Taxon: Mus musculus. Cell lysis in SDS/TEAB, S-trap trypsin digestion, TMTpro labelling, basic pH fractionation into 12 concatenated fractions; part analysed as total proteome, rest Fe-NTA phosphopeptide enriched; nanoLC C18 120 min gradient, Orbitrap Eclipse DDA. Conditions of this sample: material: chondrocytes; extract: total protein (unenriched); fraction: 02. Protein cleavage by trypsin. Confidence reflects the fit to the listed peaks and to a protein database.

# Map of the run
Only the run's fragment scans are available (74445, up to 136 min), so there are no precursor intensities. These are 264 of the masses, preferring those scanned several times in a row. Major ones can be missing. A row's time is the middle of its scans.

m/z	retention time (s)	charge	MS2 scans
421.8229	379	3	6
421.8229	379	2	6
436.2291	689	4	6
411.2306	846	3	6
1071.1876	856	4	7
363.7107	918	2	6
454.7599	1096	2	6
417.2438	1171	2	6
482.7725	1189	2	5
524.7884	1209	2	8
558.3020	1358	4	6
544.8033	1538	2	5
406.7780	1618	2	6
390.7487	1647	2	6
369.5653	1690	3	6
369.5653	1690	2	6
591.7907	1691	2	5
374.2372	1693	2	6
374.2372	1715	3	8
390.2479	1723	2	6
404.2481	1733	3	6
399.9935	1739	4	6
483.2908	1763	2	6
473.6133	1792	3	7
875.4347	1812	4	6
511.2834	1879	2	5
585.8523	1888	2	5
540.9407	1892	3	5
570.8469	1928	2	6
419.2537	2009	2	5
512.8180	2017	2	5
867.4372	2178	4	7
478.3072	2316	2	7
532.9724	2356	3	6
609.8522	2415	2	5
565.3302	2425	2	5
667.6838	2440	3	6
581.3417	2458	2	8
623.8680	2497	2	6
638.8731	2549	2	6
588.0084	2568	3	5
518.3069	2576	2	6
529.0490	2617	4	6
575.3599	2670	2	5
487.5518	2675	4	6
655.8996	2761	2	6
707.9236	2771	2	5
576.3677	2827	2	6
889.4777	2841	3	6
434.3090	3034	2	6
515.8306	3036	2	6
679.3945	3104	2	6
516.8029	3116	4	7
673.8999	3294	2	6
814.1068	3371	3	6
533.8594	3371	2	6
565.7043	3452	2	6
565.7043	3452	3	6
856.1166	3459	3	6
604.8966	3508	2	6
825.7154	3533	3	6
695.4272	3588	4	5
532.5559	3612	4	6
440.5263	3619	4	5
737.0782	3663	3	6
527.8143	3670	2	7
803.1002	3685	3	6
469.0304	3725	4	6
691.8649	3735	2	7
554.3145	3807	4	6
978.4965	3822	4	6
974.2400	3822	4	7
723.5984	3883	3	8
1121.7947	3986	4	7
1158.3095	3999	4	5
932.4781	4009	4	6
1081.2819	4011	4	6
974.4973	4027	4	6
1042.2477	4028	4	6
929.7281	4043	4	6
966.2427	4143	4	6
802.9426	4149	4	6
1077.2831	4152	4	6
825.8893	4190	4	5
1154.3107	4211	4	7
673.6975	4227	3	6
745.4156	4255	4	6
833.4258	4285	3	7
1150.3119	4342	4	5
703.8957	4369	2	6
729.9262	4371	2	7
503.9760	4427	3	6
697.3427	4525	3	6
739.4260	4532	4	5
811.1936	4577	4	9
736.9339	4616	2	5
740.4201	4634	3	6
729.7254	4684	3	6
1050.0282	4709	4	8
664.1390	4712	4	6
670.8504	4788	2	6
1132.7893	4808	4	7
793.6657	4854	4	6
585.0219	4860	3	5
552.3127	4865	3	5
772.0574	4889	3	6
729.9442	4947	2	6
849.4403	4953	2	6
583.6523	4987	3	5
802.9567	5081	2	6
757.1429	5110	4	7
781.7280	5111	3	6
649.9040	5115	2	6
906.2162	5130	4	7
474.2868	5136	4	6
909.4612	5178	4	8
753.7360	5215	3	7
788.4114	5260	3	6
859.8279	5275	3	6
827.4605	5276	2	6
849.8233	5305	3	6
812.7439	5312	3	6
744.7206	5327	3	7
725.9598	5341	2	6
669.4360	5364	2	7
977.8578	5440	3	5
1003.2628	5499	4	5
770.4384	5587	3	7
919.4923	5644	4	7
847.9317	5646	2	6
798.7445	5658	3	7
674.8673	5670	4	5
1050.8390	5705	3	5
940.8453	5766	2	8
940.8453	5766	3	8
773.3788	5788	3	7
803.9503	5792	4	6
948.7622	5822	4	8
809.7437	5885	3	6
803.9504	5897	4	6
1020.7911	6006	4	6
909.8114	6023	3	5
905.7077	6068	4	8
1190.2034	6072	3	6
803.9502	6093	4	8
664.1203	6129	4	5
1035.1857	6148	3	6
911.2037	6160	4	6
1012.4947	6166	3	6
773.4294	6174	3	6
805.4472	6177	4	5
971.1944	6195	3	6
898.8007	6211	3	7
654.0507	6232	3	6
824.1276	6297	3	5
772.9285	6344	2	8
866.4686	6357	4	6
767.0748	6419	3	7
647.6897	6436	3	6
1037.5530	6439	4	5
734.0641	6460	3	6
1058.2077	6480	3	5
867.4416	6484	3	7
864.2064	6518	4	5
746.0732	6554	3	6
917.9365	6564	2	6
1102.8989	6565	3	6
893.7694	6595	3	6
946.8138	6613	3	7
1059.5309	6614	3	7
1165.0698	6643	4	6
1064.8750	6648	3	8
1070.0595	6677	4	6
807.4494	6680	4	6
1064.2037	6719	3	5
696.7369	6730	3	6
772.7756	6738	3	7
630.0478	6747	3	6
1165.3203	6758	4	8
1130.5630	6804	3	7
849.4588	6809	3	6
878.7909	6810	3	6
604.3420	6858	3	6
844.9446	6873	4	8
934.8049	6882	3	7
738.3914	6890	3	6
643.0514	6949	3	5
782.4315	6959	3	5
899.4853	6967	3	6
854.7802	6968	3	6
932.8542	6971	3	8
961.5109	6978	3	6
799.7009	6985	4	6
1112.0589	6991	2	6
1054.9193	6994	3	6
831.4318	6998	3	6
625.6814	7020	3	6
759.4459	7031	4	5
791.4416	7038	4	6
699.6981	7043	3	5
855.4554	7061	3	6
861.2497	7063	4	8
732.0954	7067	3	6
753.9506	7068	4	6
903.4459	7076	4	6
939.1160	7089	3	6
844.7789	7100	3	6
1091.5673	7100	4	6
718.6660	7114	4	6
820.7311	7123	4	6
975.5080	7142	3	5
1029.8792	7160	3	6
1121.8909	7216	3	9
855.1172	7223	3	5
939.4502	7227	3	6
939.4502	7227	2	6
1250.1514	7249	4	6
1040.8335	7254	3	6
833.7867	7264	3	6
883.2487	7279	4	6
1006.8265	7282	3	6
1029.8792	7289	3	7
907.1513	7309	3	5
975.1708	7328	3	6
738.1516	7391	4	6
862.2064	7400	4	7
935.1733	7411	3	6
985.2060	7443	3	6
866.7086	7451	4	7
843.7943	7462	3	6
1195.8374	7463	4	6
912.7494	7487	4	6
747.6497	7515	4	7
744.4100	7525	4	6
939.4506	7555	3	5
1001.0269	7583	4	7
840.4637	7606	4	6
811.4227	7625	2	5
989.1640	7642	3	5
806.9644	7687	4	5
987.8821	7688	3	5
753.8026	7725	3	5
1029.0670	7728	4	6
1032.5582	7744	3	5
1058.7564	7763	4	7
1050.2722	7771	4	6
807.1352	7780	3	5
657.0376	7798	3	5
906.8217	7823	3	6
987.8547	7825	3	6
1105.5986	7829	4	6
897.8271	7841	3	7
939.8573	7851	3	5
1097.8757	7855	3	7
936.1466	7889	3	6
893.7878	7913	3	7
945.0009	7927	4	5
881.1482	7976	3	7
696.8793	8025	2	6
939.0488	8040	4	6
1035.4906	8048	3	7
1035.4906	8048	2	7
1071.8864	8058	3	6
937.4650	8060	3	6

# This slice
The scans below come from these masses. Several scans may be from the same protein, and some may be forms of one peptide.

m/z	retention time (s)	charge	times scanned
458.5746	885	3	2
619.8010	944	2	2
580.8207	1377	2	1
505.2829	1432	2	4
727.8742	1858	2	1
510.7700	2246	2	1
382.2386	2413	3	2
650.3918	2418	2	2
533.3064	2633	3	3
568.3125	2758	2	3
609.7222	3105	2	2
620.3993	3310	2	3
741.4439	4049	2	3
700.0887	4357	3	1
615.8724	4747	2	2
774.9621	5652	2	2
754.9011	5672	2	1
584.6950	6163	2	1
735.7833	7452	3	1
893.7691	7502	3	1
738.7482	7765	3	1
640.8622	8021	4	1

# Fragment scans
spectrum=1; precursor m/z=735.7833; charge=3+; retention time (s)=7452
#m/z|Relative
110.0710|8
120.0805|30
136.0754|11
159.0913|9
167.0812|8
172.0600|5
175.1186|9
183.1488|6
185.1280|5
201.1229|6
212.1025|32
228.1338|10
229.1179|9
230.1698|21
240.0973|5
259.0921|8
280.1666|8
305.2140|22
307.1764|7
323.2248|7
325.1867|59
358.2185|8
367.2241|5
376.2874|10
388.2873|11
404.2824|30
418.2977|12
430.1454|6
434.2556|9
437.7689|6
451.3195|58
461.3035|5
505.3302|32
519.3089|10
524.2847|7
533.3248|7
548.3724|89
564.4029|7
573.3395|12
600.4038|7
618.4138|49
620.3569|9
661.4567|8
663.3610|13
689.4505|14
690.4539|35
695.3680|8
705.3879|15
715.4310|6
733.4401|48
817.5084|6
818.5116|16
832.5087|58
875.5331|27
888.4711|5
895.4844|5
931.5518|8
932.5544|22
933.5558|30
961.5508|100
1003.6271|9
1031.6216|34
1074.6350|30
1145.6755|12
Best hit: [TMTpro]-EVSLVELALATNIPK[TMTpro] [high]
Source protein: TAF6-like RNA polymerase II p300/CBP-associated factor-associated factor 65 kDa subunit 6L (Taf6l, Q8R2K4)
Assigned peaks:
- 451.32: y1+
- 548.37: y2+
- 661.46: y3+
- 434.26: b1+
- 533.32: b2+
- 620.36: b3+
- 733.44: b4+
- 832.51: b5+
- 961.55: b6+
- 1074.64: b7+
- 1145.68: b8+
- 715.43: b4-H2O+
- 505.33: a2+
- 933.56: a6+
- 325.19: NIP internal
- 305.21: cleaved tag

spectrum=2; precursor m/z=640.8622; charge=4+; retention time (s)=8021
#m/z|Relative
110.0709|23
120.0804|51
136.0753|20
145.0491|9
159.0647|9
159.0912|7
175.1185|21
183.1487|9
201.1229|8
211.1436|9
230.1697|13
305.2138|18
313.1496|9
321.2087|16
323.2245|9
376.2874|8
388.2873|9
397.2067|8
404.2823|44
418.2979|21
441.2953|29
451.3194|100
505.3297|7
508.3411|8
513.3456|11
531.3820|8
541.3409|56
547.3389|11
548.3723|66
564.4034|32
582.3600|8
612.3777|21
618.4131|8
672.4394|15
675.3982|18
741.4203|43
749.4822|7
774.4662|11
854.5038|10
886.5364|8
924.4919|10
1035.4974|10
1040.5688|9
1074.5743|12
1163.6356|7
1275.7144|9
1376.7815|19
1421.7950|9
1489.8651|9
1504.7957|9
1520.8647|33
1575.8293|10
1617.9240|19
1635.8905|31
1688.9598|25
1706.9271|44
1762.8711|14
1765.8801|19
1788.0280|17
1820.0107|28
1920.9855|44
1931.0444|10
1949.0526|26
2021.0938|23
Best hit: [TMTpro]-VHAELADVLTEAVVDSILAIR + a sodium ion in place of a proton (+21.982 Da) (site open) [fairly high]
Source protein: T-complex protein 1 subunit zeta (Cct6a, P80317)
Assigned peaks:
- 175.12: y1+
- 672.44: y6+
- 886.54: y8+
- 1421.80: y13+
- 1520.86: y14+
- 1635.89: y15+
- 1706.93: y16+
- 1820.01: y17+
- 1949.05: y18+
- 404.28: b1+
- 541.34: b2+
- 612.38: b3+
- 741.42: b4+
- 854.50: b5+
- 1040.57: b7+
- 1504.80: b11+
- 1575.83: b12+
- 1931.04: y18-H2O+
- 376.29: a1+
- 513.35: a2+
- 110.07: imm. H
- 305.21: cleaved tag

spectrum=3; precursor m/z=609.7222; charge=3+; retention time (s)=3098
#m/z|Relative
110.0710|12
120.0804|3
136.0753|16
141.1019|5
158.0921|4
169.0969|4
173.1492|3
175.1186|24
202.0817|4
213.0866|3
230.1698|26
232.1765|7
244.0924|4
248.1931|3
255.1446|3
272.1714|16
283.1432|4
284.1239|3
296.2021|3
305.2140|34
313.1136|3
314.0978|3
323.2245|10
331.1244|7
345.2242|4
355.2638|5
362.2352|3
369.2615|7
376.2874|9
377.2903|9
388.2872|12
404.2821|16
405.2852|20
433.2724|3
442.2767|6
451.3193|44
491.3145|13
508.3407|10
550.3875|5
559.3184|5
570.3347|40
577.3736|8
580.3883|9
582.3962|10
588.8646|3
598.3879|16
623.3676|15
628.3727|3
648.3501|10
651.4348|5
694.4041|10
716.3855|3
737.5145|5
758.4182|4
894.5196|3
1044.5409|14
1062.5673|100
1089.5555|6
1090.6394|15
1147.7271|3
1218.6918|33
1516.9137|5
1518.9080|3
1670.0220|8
Best hit: [TMTpro]-K[TMTpro]PVNETVK[TMTpro] [fairly high]
Source protein: Replication factor C subunit 1 (Rfc1, P35601)
Assigned peaks:
- 451.32: y1+
- 550.39: y2+
- 651.43: y3+
- 894.52: y5+
- 1090.64: y7+
- 737.51: b1+
- 369.26: b1++
- 588.86: b5++
- 305.21: cleaved tag

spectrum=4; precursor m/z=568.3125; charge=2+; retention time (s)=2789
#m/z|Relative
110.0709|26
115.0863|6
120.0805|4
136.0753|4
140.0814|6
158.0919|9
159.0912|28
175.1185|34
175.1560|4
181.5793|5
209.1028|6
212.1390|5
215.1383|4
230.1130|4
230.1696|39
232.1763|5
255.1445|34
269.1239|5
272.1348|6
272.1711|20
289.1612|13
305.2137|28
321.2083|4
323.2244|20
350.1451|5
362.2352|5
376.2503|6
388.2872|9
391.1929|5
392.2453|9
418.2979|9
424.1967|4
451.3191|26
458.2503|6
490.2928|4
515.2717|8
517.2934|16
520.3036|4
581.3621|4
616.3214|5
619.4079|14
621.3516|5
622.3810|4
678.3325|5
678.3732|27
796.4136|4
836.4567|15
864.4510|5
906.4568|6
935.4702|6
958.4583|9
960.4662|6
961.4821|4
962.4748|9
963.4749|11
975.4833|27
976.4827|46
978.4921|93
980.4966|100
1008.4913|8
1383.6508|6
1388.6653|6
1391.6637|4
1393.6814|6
Best hit: [TMTpro]-SQTGWPR [high]
Source protein: Cleavage and polyadenylation specificity factor subunit 5 (Nudt21, Q9CQF3)
Assigned peaks:
- 175.12: y1+
- 272.17: y2+
- 458.25: y3+
- 515.27: y4+
- 616.32: y5+
- 392.25: b1+
- 520.30: b2+
- 621.35: b3+
- 678.37: b4+
- 864.45: b5+
- 158.09: y1-NH3+
- 255.14: y2-NH3+
- 836.46: a5+
- 159.09: imm. W
- 305.21: cleaved tag

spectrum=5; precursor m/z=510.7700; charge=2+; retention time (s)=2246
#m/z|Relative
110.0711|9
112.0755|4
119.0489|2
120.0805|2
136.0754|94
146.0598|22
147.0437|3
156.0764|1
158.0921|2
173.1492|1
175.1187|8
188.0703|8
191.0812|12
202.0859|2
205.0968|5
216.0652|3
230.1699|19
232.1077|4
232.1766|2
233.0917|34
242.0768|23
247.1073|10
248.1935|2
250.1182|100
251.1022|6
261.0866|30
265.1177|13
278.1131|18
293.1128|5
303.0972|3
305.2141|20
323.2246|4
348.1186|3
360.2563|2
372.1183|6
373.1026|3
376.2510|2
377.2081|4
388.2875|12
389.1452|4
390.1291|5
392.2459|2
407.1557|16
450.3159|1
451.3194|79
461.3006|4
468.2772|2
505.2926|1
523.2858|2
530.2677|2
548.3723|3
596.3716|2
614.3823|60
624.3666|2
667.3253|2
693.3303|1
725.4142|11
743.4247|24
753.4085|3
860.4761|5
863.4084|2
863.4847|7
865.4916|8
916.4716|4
Best hit: no confident match

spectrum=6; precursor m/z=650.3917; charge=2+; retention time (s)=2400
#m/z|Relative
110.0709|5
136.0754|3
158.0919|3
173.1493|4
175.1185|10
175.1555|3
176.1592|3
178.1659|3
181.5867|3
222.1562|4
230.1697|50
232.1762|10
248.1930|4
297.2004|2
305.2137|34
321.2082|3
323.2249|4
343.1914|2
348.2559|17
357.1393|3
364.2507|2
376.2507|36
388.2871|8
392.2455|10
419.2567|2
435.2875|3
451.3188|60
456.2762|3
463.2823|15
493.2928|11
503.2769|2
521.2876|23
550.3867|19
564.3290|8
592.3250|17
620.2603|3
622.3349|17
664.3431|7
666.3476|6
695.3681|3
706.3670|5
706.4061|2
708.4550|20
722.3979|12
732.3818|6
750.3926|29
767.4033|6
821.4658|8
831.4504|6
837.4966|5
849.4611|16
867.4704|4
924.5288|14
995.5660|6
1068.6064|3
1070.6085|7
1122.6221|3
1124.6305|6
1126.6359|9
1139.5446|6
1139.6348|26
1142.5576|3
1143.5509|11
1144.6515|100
Best hit: [TMTpro]-ASEGTVK[TMTpro] [fairly high]
Source protein: Replication factor C subunit 1 (Rfc1, P35601)
Assigned peaks:
- 451.32: y1+
- 550.39: y2+
- 708.46: y4+
- 837.50: y5+
- 419.26: y5++
- 924.53: y6+
- 376.25: b1+
- 463.28: b2+
- 592.33: b3+
- 750.39: b5+
- 849.46: b6+
- 732.38: b5-H2O+
- 831.45: b6-H2O+
- 348.26: a1+
- 435.29: a2+
- 564.33: a3+
- 722.40: a5+
- 821.47: a6+
- 305.21: cleaved tag

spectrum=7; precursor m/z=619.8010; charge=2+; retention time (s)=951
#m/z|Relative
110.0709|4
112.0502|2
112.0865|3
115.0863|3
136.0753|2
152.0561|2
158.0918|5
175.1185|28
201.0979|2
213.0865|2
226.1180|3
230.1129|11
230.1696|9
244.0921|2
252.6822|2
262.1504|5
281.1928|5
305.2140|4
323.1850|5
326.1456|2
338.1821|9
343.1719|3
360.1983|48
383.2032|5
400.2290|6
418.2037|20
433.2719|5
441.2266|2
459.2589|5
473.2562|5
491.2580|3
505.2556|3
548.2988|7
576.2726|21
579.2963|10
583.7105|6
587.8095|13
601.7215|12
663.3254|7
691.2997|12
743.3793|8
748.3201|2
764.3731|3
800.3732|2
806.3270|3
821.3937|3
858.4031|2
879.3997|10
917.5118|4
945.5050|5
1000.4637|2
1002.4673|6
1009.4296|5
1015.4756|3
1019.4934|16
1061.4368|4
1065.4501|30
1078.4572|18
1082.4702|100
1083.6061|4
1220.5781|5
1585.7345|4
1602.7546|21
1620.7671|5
Best hit: [TMTpro]-QDDTDQGR [high]
Source protein: E3 ubiquitin-protein ligase Praja-2 (Pja2, Q80U04)
Assigned peaks:
- 175.12: y1+
- 360.20: y3+
- 576.27: y5+
- 691.30: y6+
- 806.33: y7+
- 433.27: b1+
- 548.30: b2+
- 663.33: b3+
- 764.37: b4+
- 879.40: b5+
- 158.09: y1-NH3+
- 343.17: y3-NH3+
- 112.09: imm. R-NH3
- 305.21: cleaved tag

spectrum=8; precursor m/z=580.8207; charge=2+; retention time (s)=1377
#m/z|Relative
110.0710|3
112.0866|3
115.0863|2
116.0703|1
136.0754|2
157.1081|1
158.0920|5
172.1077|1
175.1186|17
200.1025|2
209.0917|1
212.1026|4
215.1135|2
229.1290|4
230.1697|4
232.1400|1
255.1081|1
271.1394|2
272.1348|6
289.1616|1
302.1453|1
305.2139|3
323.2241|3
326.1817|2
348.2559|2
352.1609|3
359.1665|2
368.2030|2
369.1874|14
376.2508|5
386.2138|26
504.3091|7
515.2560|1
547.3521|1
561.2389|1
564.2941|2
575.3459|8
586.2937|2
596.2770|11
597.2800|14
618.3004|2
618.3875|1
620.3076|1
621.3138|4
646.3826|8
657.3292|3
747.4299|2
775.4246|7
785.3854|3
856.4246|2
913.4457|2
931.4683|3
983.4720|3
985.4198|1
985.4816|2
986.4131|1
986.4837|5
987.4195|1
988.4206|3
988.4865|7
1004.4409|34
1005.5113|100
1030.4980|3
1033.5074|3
Best hit: [TMTpro]-AQAAEPNR [high]
Source protein: TAF6-like RNA polymerase II p300/CBP-associated factor-associated factor 65 kDa subunit 6L (Taf6l, Q8R2K4)
Assigned peaks:
- 175.12: y1+
- 289.16: y2+
- 386.21: y3+
- 515.26: y4+
- 586.29: y5+
- 657.33: y6+
- 785.39: y7+
- 376.25: b1+
- 504.31: b2+
- 575.35: b3+
- 646.38: b4+
- 775.42: b5+
- 157.11: y1-H2O+
- 158.09: y1-NH3+
- 272.13: y2-NH3+
- 368.20: y3-H2O+
- 369.19: y3-NH3+
- 348.26: a1+
- 547.35: a3+
- 618.39: a4+
- 747.43: a5+
- 271.14: QAA internal
- 112.09: imm. R-NH3
- 305.21: cleaved tag

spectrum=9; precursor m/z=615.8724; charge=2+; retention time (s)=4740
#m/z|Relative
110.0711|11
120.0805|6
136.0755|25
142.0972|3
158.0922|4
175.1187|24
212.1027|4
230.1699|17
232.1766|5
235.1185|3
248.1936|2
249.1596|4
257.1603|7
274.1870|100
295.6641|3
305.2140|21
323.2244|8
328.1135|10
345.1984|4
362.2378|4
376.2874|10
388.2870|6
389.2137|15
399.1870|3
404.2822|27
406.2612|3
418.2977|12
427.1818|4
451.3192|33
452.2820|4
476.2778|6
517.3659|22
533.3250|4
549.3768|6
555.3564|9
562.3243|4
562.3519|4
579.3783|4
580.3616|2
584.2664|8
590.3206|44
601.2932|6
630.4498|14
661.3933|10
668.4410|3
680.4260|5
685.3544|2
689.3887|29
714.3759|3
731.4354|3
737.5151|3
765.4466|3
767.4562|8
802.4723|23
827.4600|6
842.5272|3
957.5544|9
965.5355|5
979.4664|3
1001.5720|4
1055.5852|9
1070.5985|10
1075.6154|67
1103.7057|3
Best hit: [TMTpro]-VILPDDVR [high]
Source protein: Rab-like protein 6 (Rabl6, Q5U3K5)
Assigned peaks:
- 175.12: y1+
- 274.19: y2+
- 389.21: y3+
- 601.29: y5+
- 714.38: y6+
- 827.46: y7+
- 404.28: b1+
- 517.37: b2+
- 630.45: b3+
- 842.53: b5+
- 957.55: b6+
- 158.09: y1-NH3+
- 257.16: y2-NH3+
- 584.27: y5-NH3+
- 376.29: a1+
- 328.11: PDD internal
- 427.18: PDDV internal
- 305.21: cleaved tag

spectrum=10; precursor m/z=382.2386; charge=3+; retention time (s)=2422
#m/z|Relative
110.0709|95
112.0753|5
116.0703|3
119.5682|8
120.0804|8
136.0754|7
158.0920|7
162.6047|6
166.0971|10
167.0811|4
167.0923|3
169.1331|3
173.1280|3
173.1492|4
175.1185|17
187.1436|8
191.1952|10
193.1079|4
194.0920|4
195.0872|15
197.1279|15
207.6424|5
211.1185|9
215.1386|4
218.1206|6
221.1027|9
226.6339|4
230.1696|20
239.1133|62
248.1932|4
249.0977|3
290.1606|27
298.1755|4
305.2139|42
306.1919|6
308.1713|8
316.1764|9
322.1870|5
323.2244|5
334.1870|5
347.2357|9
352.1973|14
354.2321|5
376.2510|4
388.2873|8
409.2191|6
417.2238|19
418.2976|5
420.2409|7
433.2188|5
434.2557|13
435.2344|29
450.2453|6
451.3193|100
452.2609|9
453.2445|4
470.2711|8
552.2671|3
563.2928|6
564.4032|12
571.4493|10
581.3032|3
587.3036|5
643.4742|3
Best hit: HTLTQIK[TMTpro] [high]
Source protein: T-complex protein 1 subunit zeta (Cct6a, P80317)
Assigned peaks:
- 451.32: y1+
- 564.40: y2+
- 239.11: b2+
- 352.20: b3+
- 453.24: b4+
- 581.30: b5+
- 221.10: b2-H2O+
- 334.19: b3-H2O+
- 435.23: b4-H2O+
- 218.12: b4-H2O++
- 563.29: b5-H2O+
- 211.12: a2+
- 187.14: TL-CO internal
- 197.13: TL-H2O internal
- 215.14: TL internal
- 110.07: imm. H
- 305.21: cleaved tag

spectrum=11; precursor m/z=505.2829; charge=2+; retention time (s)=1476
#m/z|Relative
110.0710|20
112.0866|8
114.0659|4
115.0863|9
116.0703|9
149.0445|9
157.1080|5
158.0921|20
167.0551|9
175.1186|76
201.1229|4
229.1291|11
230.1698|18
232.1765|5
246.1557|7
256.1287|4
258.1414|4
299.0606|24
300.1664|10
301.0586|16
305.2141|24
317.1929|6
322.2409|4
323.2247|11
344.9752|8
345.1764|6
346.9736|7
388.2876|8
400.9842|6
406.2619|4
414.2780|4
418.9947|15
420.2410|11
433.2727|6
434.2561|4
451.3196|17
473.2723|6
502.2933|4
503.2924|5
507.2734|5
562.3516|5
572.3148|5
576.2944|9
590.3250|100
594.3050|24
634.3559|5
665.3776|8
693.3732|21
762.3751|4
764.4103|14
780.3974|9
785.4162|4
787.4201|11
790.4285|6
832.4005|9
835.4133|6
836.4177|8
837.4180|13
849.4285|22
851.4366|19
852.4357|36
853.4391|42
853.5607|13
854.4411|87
Best hit: [TMTpro]-DSSVAAR [high]
Source protein: Cleavage and polyadenylation specificity factor subunit 5 (Nudt21, Q9CQF3)
Assigned peaks:
- 175.12: y1+
- 246.16: y2+
- 317.19: y3+
- 503.29: y5+
- 590.33: y6+
- 420.24: b1+
- 507.27: b2+
- 594.31: b3+
- 693.37: b4+
- 764.41: b5+
- 157.11: y1-H2O+
- 158.09: y1-NH3+
- 229.13: y2-NH3+
- 300.17: y3-NH3+
- 572.31: y6-H2O+
- 576.29: b3-H2O+
- 665.38: a4+
- 345.18: SSVA internal
- 112.09: imm. R-NH3
- 305.21: cleaved tag

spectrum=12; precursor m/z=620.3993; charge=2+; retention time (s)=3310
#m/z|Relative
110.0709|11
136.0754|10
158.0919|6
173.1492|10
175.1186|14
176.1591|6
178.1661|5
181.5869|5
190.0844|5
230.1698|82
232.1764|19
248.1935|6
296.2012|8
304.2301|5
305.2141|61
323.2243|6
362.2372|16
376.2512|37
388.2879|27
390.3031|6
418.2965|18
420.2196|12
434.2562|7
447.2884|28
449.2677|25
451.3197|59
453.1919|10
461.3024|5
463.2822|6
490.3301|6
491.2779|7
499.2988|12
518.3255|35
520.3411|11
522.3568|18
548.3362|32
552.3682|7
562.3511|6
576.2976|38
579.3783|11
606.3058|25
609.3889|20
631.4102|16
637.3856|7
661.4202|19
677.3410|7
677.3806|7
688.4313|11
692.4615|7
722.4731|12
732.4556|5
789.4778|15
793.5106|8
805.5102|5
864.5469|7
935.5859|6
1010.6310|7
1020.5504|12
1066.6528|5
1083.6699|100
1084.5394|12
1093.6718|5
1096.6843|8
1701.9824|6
Best hit: [TMTpro]-AAALGTK[TMTpro] [high]
Source protein: Replication factor C subunit 1 (Rfc1, P35601)
Assigned peaks:
- 451.32: y1+
- 552.37: y2+
- 609.39: y3+
- 722.47: y4+
- 793.51: y5+
- 864.55: y6+
- 376.25: b1+
- 447.29: b2+
- 518.33: b3+
- 631.41: b4+
- 688.43: b5+
- 789.48: b6+
- 490.33: a3+
- 305.21: cleaved tag

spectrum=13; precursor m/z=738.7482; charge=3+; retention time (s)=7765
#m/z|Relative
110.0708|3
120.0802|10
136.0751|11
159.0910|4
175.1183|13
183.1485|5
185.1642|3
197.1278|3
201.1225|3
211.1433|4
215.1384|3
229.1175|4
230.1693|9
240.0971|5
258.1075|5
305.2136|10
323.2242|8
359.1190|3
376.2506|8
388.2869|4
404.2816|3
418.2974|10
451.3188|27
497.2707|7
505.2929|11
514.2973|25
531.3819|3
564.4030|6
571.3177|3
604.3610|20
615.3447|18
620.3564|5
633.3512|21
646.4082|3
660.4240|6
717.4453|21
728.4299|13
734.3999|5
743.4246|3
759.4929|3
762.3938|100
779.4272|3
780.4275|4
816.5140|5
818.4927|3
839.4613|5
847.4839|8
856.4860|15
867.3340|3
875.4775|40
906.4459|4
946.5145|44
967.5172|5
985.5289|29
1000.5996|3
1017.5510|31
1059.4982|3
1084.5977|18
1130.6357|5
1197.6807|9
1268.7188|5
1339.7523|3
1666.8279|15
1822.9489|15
Best hit: [TMTpro]-AEQEIAALVEQLTPIER [high]
Source protein: Snf2-related CREBBP activator protein (Srcap, A0A087WQ44)
Assigned peaks:
- 175.12: y1+
- 514.30: y4+
- 615.34: y5+
- 728.43: y6+
- 856.49: y7+
- 985.53: y8+
- 1084.60: y9+
- 1197.68: y10+
- 1268.72: y11+
- 1339.75: y12+
- 376.25: b1+
- 505.29: b2+
- 633.35: b3+
- 762.39: b4+
- 875.48: b5+
- 946.51: b6+
- 1017.55: b7+
- 1130.64: b8+
- 497.27: y4-NH3+
- 839.46: y7-NH3+
- 967.52: y8-H2O+
- 734.40: a4+
- 847.48: a5+
- 183.15: PI-CO internal
- 197.13: LT-H2O internal
- 201.12: VE-CO internal
- 211.14: PI internal
- 215.14: LT internal
- 229.12: VE internal
- 240.10: EQ-H2O internal
- 258.11: EQ internal
- 305.21: cleaved tag

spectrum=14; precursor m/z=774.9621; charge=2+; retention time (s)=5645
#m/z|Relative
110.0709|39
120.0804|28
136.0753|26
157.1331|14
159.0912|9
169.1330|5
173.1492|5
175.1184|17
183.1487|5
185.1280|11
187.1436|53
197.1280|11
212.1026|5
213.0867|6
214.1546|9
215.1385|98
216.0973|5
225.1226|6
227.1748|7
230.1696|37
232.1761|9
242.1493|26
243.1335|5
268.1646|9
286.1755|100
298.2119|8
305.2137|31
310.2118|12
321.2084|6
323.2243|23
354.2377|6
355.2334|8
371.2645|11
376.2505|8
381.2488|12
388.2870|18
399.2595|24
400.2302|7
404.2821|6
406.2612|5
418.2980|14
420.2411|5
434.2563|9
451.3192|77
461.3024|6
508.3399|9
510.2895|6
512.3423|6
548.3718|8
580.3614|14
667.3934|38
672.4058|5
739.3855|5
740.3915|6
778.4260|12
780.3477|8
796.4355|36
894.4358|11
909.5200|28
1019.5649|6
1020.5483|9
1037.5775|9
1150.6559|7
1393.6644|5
Best hit: TLAILQIESEK[TMTpro] [high]
Source protein: NADH dehydrogenase [ubiquinone] 1 beta subcomplex subunit 5, mitochondrial (Ndufb5, Q9CQH3)
Assigned peaks:
- 451.32: y1+
- 580.36: y2+
- 667.39: y3+
- 796.44: y4+
- 909.52: y5+
- 1037.58: y6+
- 1150.66: y7+
- 215.14: b2+
- 286.18: b3+
- 399.26: b4+
- 512.34: b5+
- 778.43: y4-H2O+
- 1019.56: y6-H2O+
- 1020.55: y6-NH3+
- 510.29: y6-H2O++
- 197.13: b2-H2O+
- 268.16: b3-H2O+
- 381.25: b4-H2O+
- 187.14: a2+
- 371.26: a4+
- 157.13: LA-CO internal
- 185.13: LA internal
- 214.15: LQ-CO internal
- 225.12: IE-H2O internal
- 227.17: IL internal
- 242.15: LQ internal
- 243.13: IE internal
- 298.21: LAI internal
- 355.23: ILQ internal
- 305.21: cleaved tag

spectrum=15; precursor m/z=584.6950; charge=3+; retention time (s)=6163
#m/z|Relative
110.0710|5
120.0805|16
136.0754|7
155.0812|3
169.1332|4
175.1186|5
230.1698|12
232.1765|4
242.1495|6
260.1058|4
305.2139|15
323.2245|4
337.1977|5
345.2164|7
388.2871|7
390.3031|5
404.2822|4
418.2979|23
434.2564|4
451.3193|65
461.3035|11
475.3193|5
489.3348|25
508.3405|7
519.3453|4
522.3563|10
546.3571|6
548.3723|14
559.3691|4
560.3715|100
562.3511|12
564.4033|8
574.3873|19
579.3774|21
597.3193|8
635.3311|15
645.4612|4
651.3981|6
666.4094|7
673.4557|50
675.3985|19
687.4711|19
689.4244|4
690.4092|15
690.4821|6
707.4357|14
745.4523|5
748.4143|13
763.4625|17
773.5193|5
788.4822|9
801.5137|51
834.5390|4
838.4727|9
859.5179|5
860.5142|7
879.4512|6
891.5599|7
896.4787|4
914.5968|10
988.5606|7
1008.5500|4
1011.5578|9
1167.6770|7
Best hit: [TMTpro]-LAALQLMQQK[TMTpro] [high]
Source protein: Clustered mitochondria protein homolog (Cluh, Q5SW19)
Assigned peaks:
- 451.32: y1+
- 579.38: y2+
- 707.44: y3+
- 838.47: y4+
- 418.30: b1+
- 489.33: b2+
- 560.37: b3+
- 673.46: b4+
- 801.51: b5+
- 914.60: b6+
- 562.35: y2-NH3+
- 689.42: y3-H2O+
- 690.41: y3-NH3+
- 390.30: a1+
- 645.46: a4+
- 773.52: a5+
- 242.15: LQ internal
- 260.11: MQ internal
- 305.21: cleaved tag
Likely interfering peptide: [TMTpro]-GVLLFGPPGTGK[TMTpro], charge 3, m/z 584.36; its peaks: b2+ 461.30, y2+ 508.34, b3+ 574.39, y4+ 666.41, b4+ 687.47, y5+ 763.46, b5+ 834.54, y6+ 860.51, b6+ 891.56

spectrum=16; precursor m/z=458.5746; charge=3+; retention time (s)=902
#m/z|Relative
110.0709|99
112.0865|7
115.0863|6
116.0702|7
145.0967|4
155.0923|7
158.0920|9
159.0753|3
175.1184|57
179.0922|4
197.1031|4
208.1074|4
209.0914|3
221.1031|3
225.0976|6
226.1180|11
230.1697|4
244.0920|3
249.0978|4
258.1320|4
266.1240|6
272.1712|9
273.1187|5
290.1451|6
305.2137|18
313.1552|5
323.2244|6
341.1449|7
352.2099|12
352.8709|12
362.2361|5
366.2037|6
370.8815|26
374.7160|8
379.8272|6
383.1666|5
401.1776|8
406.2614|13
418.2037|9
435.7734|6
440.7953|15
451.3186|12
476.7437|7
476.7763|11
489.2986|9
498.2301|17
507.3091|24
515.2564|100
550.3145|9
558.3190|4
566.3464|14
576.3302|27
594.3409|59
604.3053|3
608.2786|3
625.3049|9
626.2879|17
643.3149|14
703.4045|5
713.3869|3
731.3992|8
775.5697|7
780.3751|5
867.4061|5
Best hit: [TMTpro]-TTSHQPQDR [high]
Source protein: Equilibrative nucleoside transporter 1 (Slc29a1, Q9JIM1)
Assigned peaks:
- 175.12: y1+
- 290.15: y2+
- 418.20: y3+
- 515.26: y4+
- 258.13: y4++
- 643.31: y5+
- 780.38: y6+
- 867.41: y7+
- 406.26: b1+
- 507.31: b2+
- 594.34: b3+
- 731.40: b4+
- 366.20: b4++
- 158.09: y1-NH3+
- 273.12: y2-NH3+
- 401.18: y3-NH3+
- 498.23: y4-NH3+
- 625.30: y5-H2O+
- 626.29: y5-NH3+
- 313.16: y5-H2O++
- 489.30: b2-H2O+
- 576.33: b3-H2O+
- 713.39: b4-H2O+
- 566.35: a3+
- 703.40: a4+
- 197.10: SH-CO internal
- 225.10: SH internal
- 226.12: QP internal
- 244.09: QD internal
- 266.12: HQ internal
- 341.14: PQD internal
- 110.07: imm. H
- 112.09: imm. R-NH3
- 305.21: cleaved tag

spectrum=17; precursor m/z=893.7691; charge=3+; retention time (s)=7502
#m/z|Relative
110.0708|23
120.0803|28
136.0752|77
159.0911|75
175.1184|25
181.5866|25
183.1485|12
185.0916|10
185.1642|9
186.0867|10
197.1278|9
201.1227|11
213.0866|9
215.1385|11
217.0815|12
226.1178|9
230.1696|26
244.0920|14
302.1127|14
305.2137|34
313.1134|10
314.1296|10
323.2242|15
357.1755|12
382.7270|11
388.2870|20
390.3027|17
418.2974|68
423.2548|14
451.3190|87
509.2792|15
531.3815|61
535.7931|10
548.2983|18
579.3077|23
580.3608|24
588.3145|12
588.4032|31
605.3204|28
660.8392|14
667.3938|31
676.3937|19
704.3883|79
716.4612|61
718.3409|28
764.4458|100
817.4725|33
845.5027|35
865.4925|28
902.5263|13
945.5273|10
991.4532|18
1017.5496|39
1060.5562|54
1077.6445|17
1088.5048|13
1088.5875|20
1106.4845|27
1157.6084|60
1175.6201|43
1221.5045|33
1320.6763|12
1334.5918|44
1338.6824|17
Best hit: [TMTpro]-QDGVLQDWVIDDC[Carbamidomethyl]IGNWWR [high]
Source protein: Cleavage and polyadenylation specificity factor subunit 5 (Nudt21, Q9CQF3)
Assigned peaks:
- 175.12: y1+
- 718.34: y5+
- 991.45: y7+
- 1106.48: y8+
- 1221.50: y9+
- 1334.59: y10+
- 548.30: b2+
- 605.32: b3+
- 704.39: b4+
- 817.47: b5+
- 945.53: b6+
- 1060.56: b7+
- 676.39: a4+
- 357.18: LQD internal
- 159.09: imm. W
- 305.21: cleaved tag

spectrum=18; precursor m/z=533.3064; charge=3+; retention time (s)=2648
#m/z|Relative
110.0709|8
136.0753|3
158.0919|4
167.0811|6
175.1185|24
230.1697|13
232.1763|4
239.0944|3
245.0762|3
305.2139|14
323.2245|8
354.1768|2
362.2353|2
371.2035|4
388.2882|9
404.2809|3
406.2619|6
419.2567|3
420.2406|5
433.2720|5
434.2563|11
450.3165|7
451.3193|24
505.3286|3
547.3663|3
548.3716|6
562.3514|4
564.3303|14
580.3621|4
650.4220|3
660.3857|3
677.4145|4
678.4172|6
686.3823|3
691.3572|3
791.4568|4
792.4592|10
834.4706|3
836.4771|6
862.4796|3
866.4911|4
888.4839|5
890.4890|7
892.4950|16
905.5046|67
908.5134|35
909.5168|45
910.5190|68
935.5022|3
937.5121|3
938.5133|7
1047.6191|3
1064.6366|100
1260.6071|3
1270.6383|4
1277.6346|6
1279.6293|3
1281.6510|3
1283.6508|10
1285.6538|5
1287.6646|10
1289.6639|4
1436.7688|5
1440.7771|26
Best hit: unidentified

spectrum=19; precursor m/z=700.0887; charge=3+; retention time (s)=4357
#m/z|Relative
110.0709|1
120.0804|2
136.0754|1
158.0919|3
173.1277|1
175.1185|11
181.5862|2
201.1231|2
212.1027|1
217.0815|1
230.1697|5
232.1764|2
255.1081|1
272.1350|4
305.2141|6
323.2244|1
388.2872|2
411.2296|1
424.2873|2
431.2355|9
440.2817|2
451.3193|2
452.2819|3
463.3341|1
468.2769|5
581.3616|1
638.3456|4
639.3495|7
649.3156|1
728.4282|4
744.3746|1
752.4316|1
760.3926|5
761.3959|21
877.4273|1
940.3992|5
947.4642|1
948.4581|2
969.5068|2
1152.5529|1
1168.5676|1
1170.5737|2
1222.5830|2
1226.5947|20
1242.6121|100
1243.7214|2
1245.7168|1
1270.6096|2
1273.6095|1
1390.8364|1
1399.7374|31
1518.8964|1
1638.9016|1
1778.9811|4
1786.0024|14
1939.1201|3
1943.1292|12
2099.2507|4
Best hit: [TMTpro]-YIQQTK[TMTpro]PLTLER [medium]
Source protein: Cleavage and polyadenylation specificity factor subunit 5 (Nudt21, Q9CQF3), if the peptide is right
Assigned peaks:
- 175.12: y1+
- 728.43: y6+
- 468.28: b1+
- 581.36: b2+
- 158.09: y1-NH3+
- 440.28: a1+
- 136.08: imm. Y
- 305.21: cleaved tag

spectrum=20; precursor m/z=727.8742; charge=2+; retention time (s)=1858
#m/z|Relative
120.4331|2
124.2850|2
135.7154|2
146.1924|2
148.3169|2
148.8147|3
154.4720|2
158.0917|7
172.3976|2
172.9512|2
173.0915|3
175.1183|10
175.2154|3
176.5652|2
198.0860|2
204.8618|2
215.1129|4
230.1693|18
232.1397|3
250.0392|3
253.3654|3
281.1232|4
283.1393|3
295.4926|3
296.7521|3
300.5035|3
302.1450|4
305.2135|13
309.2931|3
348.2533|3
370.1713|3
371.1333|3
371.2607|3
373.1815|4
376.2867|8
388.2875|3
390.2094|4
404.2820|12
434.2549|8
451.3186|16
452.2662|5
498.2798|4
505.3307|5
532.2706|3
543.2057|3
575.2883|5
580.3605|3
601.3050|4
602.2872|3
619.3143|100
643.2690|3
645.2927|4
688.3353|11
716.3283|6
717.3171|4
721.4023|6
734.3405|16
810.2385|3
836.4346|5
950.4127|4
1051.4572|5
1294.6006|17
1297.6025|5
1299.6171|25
Best hit: [TMTpro]-VTSEN[Deamidated]GATASGR [high]
Source protein: E3 ubiquitin-protein ligase Praja-2 (Pja2, Q80U04)
Assigned peaks:
- 175.12: y1+
- 232.14: y2+
- 390.21: y4+
- 619.31: y7+
- 734.34: y8+
- 950.41: y10+
- 1051.46: y11+
- 404.28: b1+
- 505.33: b2+
- 721.40: b4+
- 836.43: b5+
- 158.09: y1-NH3+
- 215.11: y2-NH3+
- 302.15: y3-NH3+
- 373.18: y4-NH3+
- 601.31: y7-H2O+
- 602.29: y7-NH3+
- 716.33: y8-H2O+
- 717.32: y8-NH3+
- 376.29: a1+
- 173.09: AT internal
- 305.21: cleaved tag

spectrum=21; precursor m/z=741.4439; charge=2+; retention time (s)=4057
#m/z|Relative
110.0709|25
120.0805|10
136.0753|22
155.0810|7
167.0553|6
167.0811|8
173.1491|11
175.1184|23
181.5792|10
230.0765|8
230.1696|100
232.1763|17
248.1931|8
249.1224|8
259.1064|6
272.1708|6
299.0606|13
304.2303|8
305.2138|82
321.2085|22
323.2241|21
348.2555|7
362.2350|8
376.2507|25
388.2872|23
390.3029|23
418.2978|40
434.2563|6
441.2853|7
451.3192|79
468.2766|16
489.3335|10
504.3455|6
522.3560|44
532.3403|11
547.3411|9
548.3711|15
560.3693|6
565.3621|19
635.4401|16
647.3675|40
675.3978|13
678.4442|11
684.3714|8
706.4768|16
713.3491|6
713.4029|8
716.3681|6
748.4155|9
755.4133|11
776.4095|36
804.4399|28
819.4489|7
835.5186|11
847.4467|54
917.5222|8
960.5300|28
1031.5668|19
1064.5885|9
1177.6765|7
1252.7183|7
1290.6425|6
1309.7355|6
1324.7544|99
Best hit: [TMTpro]-LNDEAIAK[TMTpro] [high]
Source protein: Replication factor C subunit 1 (Rfc1, P35601)
Assigned peaks:
- 451.32: y1+
- 522.36: y2+
- 635.44: y3+
- 706.48: y4+
- 835.52: y5+
- 1064.59: y7+
- 418.30: b1+
- 532.34: b2+
- 647.37: b3+
- 776.41: b4+
- 847.45: b5+
- 960.53: b6+
- 1031.57: b7+
- 390.30: a1+
- 504.35: a2+
- 748.42: a4+
- 819.45: a5+
- 305.21: cleaved tag
Likely interfering peptide: [TMTpro]-LEGAEINK[TMTpro], charge 2, m/z 741.44; its peaks: b2+ 547.34, y2+ 565.36, b4+ 675.40, y3+ 678.44, b5+ 804.44, b6+ 917.52

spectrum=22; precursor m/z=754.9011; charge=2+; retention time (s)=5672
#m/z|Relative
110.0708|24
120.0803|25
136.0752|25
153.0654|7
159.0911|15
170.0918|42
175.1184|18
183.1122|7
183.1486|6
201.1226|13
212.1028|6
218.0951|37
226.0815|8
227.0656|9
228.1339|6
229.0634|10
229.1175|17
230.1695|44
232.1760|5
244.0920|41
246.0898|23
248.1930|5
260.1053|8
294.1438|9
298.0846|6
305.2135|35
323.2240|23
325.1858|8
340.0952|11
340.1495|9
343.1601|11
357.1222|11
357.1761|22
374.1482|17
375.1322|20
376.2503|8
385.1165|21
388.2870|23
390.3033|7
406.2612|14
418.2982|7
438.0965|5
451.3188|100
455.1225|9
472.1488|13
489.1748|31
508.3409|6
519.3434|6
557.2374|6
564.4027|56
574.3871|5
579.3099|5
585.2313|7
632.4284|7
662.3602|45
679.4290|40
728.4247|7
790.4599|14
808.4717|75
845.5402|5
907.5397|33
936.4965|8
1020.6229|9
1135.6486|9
Best hit: NMQDLVEDLK[TMTpro] [high]
Source protein: Keratin, type II cytoskeletal 6B (KRT6B, P04259, Homo sapiens) (or a close relative), a common contaminant
Assigned peaks:
- 451.32: y1+
- 564.40: y2+
- 679.43: y3+
- 808.47: y4+
- 907.54: y5+
- 1020.62: y6+
- 1135.65: y7+
- 246.09: b2+
- 374.15: b3+
- 489.17: b4+
- 790.46: y4-H2O+
- 229.06: b2-NH3+
- 357.12: b3-NH3+
- 472.15: b4-NH3+
- 585.23: b5-NH3+
- 218.10: a2+
- 201.12: DL-CO internal
- 229.12: DL internal
- 244.09: QD internal
- 260.11: MQ internal
- 357.18: QDL internal
- 375.13: MQD internal
- 305.21: cleaved tag

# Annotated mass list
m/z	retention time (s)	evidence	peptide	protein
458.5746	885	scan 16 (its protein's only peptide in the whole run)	[TMTpro]-TTSHQPQDR	Slc29a1 (rests on one peptide)
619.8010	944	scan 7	[TMTpro]-QDDTDQGR	Pja2
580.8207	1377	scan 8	[TMTpro]-AQAAEPNR	Taf6l
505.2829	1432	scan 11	[TMTpro]-DSSVAAR	Nudt21
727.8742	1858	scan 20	[TMTpro]-VTSEN[Deamidated]GATASGR	Pja2
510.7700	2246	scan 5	no label	-
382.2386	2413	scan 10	HTLTQIK[TMTpro]	Cct6a
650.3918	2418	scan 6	[TMTpro]-ASEGTVK[TMTpro]	Rfc1
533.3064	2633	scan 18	no label	-
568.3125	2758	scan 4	[TMTpro]-SQTGWPR	Nudt21
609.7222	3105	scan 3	[TMTpro]-K[TMTpro]PVNETVK[TMTpro]	Rfc1
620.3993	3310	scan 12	[TMTpro]-AAALGTK[TMTpro]	Rfc1
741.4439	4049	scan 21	[TMTpro]-LNDEAIAK[TMTpro]	Rfc1
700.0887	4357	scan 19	[TMTpro]-YIQQTK[TMTpro]PLTLER (uncertain)	Nudt21, if the peptide is right
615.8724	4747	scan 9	[TMTpro]-VILPDDVR	Rabl6
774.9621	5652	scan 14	TLAILQIESEK[TMTpro]	Ndufb5
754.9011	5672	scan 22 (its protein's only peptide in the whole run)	NMQDLVEDLK[TMTpro]	KRT6B of Homo sapiens (or a close relative), a contaminant (rests on one peptide)
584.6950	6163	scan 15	[TMTpro]-LAALQLMQQK[TMTpro]	Cluh
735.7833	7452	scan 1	[TMTpro]-EVSLVELALATNIPK[TMTpro]	Taf6l
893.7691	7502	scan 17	[TMTpro]-QDGVLQDWVIDDC[Carbamidomethyl]IGNWWR	Nudt21
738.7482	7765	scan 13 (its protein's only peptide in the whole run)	[TMTpro]-AEQEIAALVEQLTPIER	Srcap (rests on one peptide)
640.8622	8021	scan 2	[TMTpro]-VHAELADVLTEAVVDSILAIR + a sodium ion in place of a proton (+21.982 Da) (site open)	Cct6a

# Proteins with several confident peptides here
- Scans 1 and 8: 2 peptides of TAF6-like RNA polymerase II p300/CBP-associated factor-associated factor 65 kDa subunit 6L (Taf6l, Q8R2K4). These scans cover residues 106-120 and 374-381 of its 616 residues.
- Scans 2 and 10: 2 peptides of T-complex protein 1 subunit zeta (Cct6a, P80317). These scans cover residues 160-180 and 382-388 of its 531 residues.
- Scans 3, 6, 12 and 21: 4 peptides of Replication factor C subunit 1 (Rfc1, P35601). These scans cover residues 15-22, 28-34, 197-204 and 459-465 of its 1131 residues.
- Scans 4, 11 and 17: 3 peptides of Cleavage and polyadenylation specificity factor subunit 5 (Nudt21, Q9CQF3). These scans cover residues 9-15, 57-63 and 132-150 of its 227 residues. Scan 19 may belong here too.
- Scans 7 and 20: 2 peptides of E3 ubiquitin-protein ligase Praja-2 (Pja2, Q80U04). These scans cover residues 269-276 and 390-401 of its 707 residues.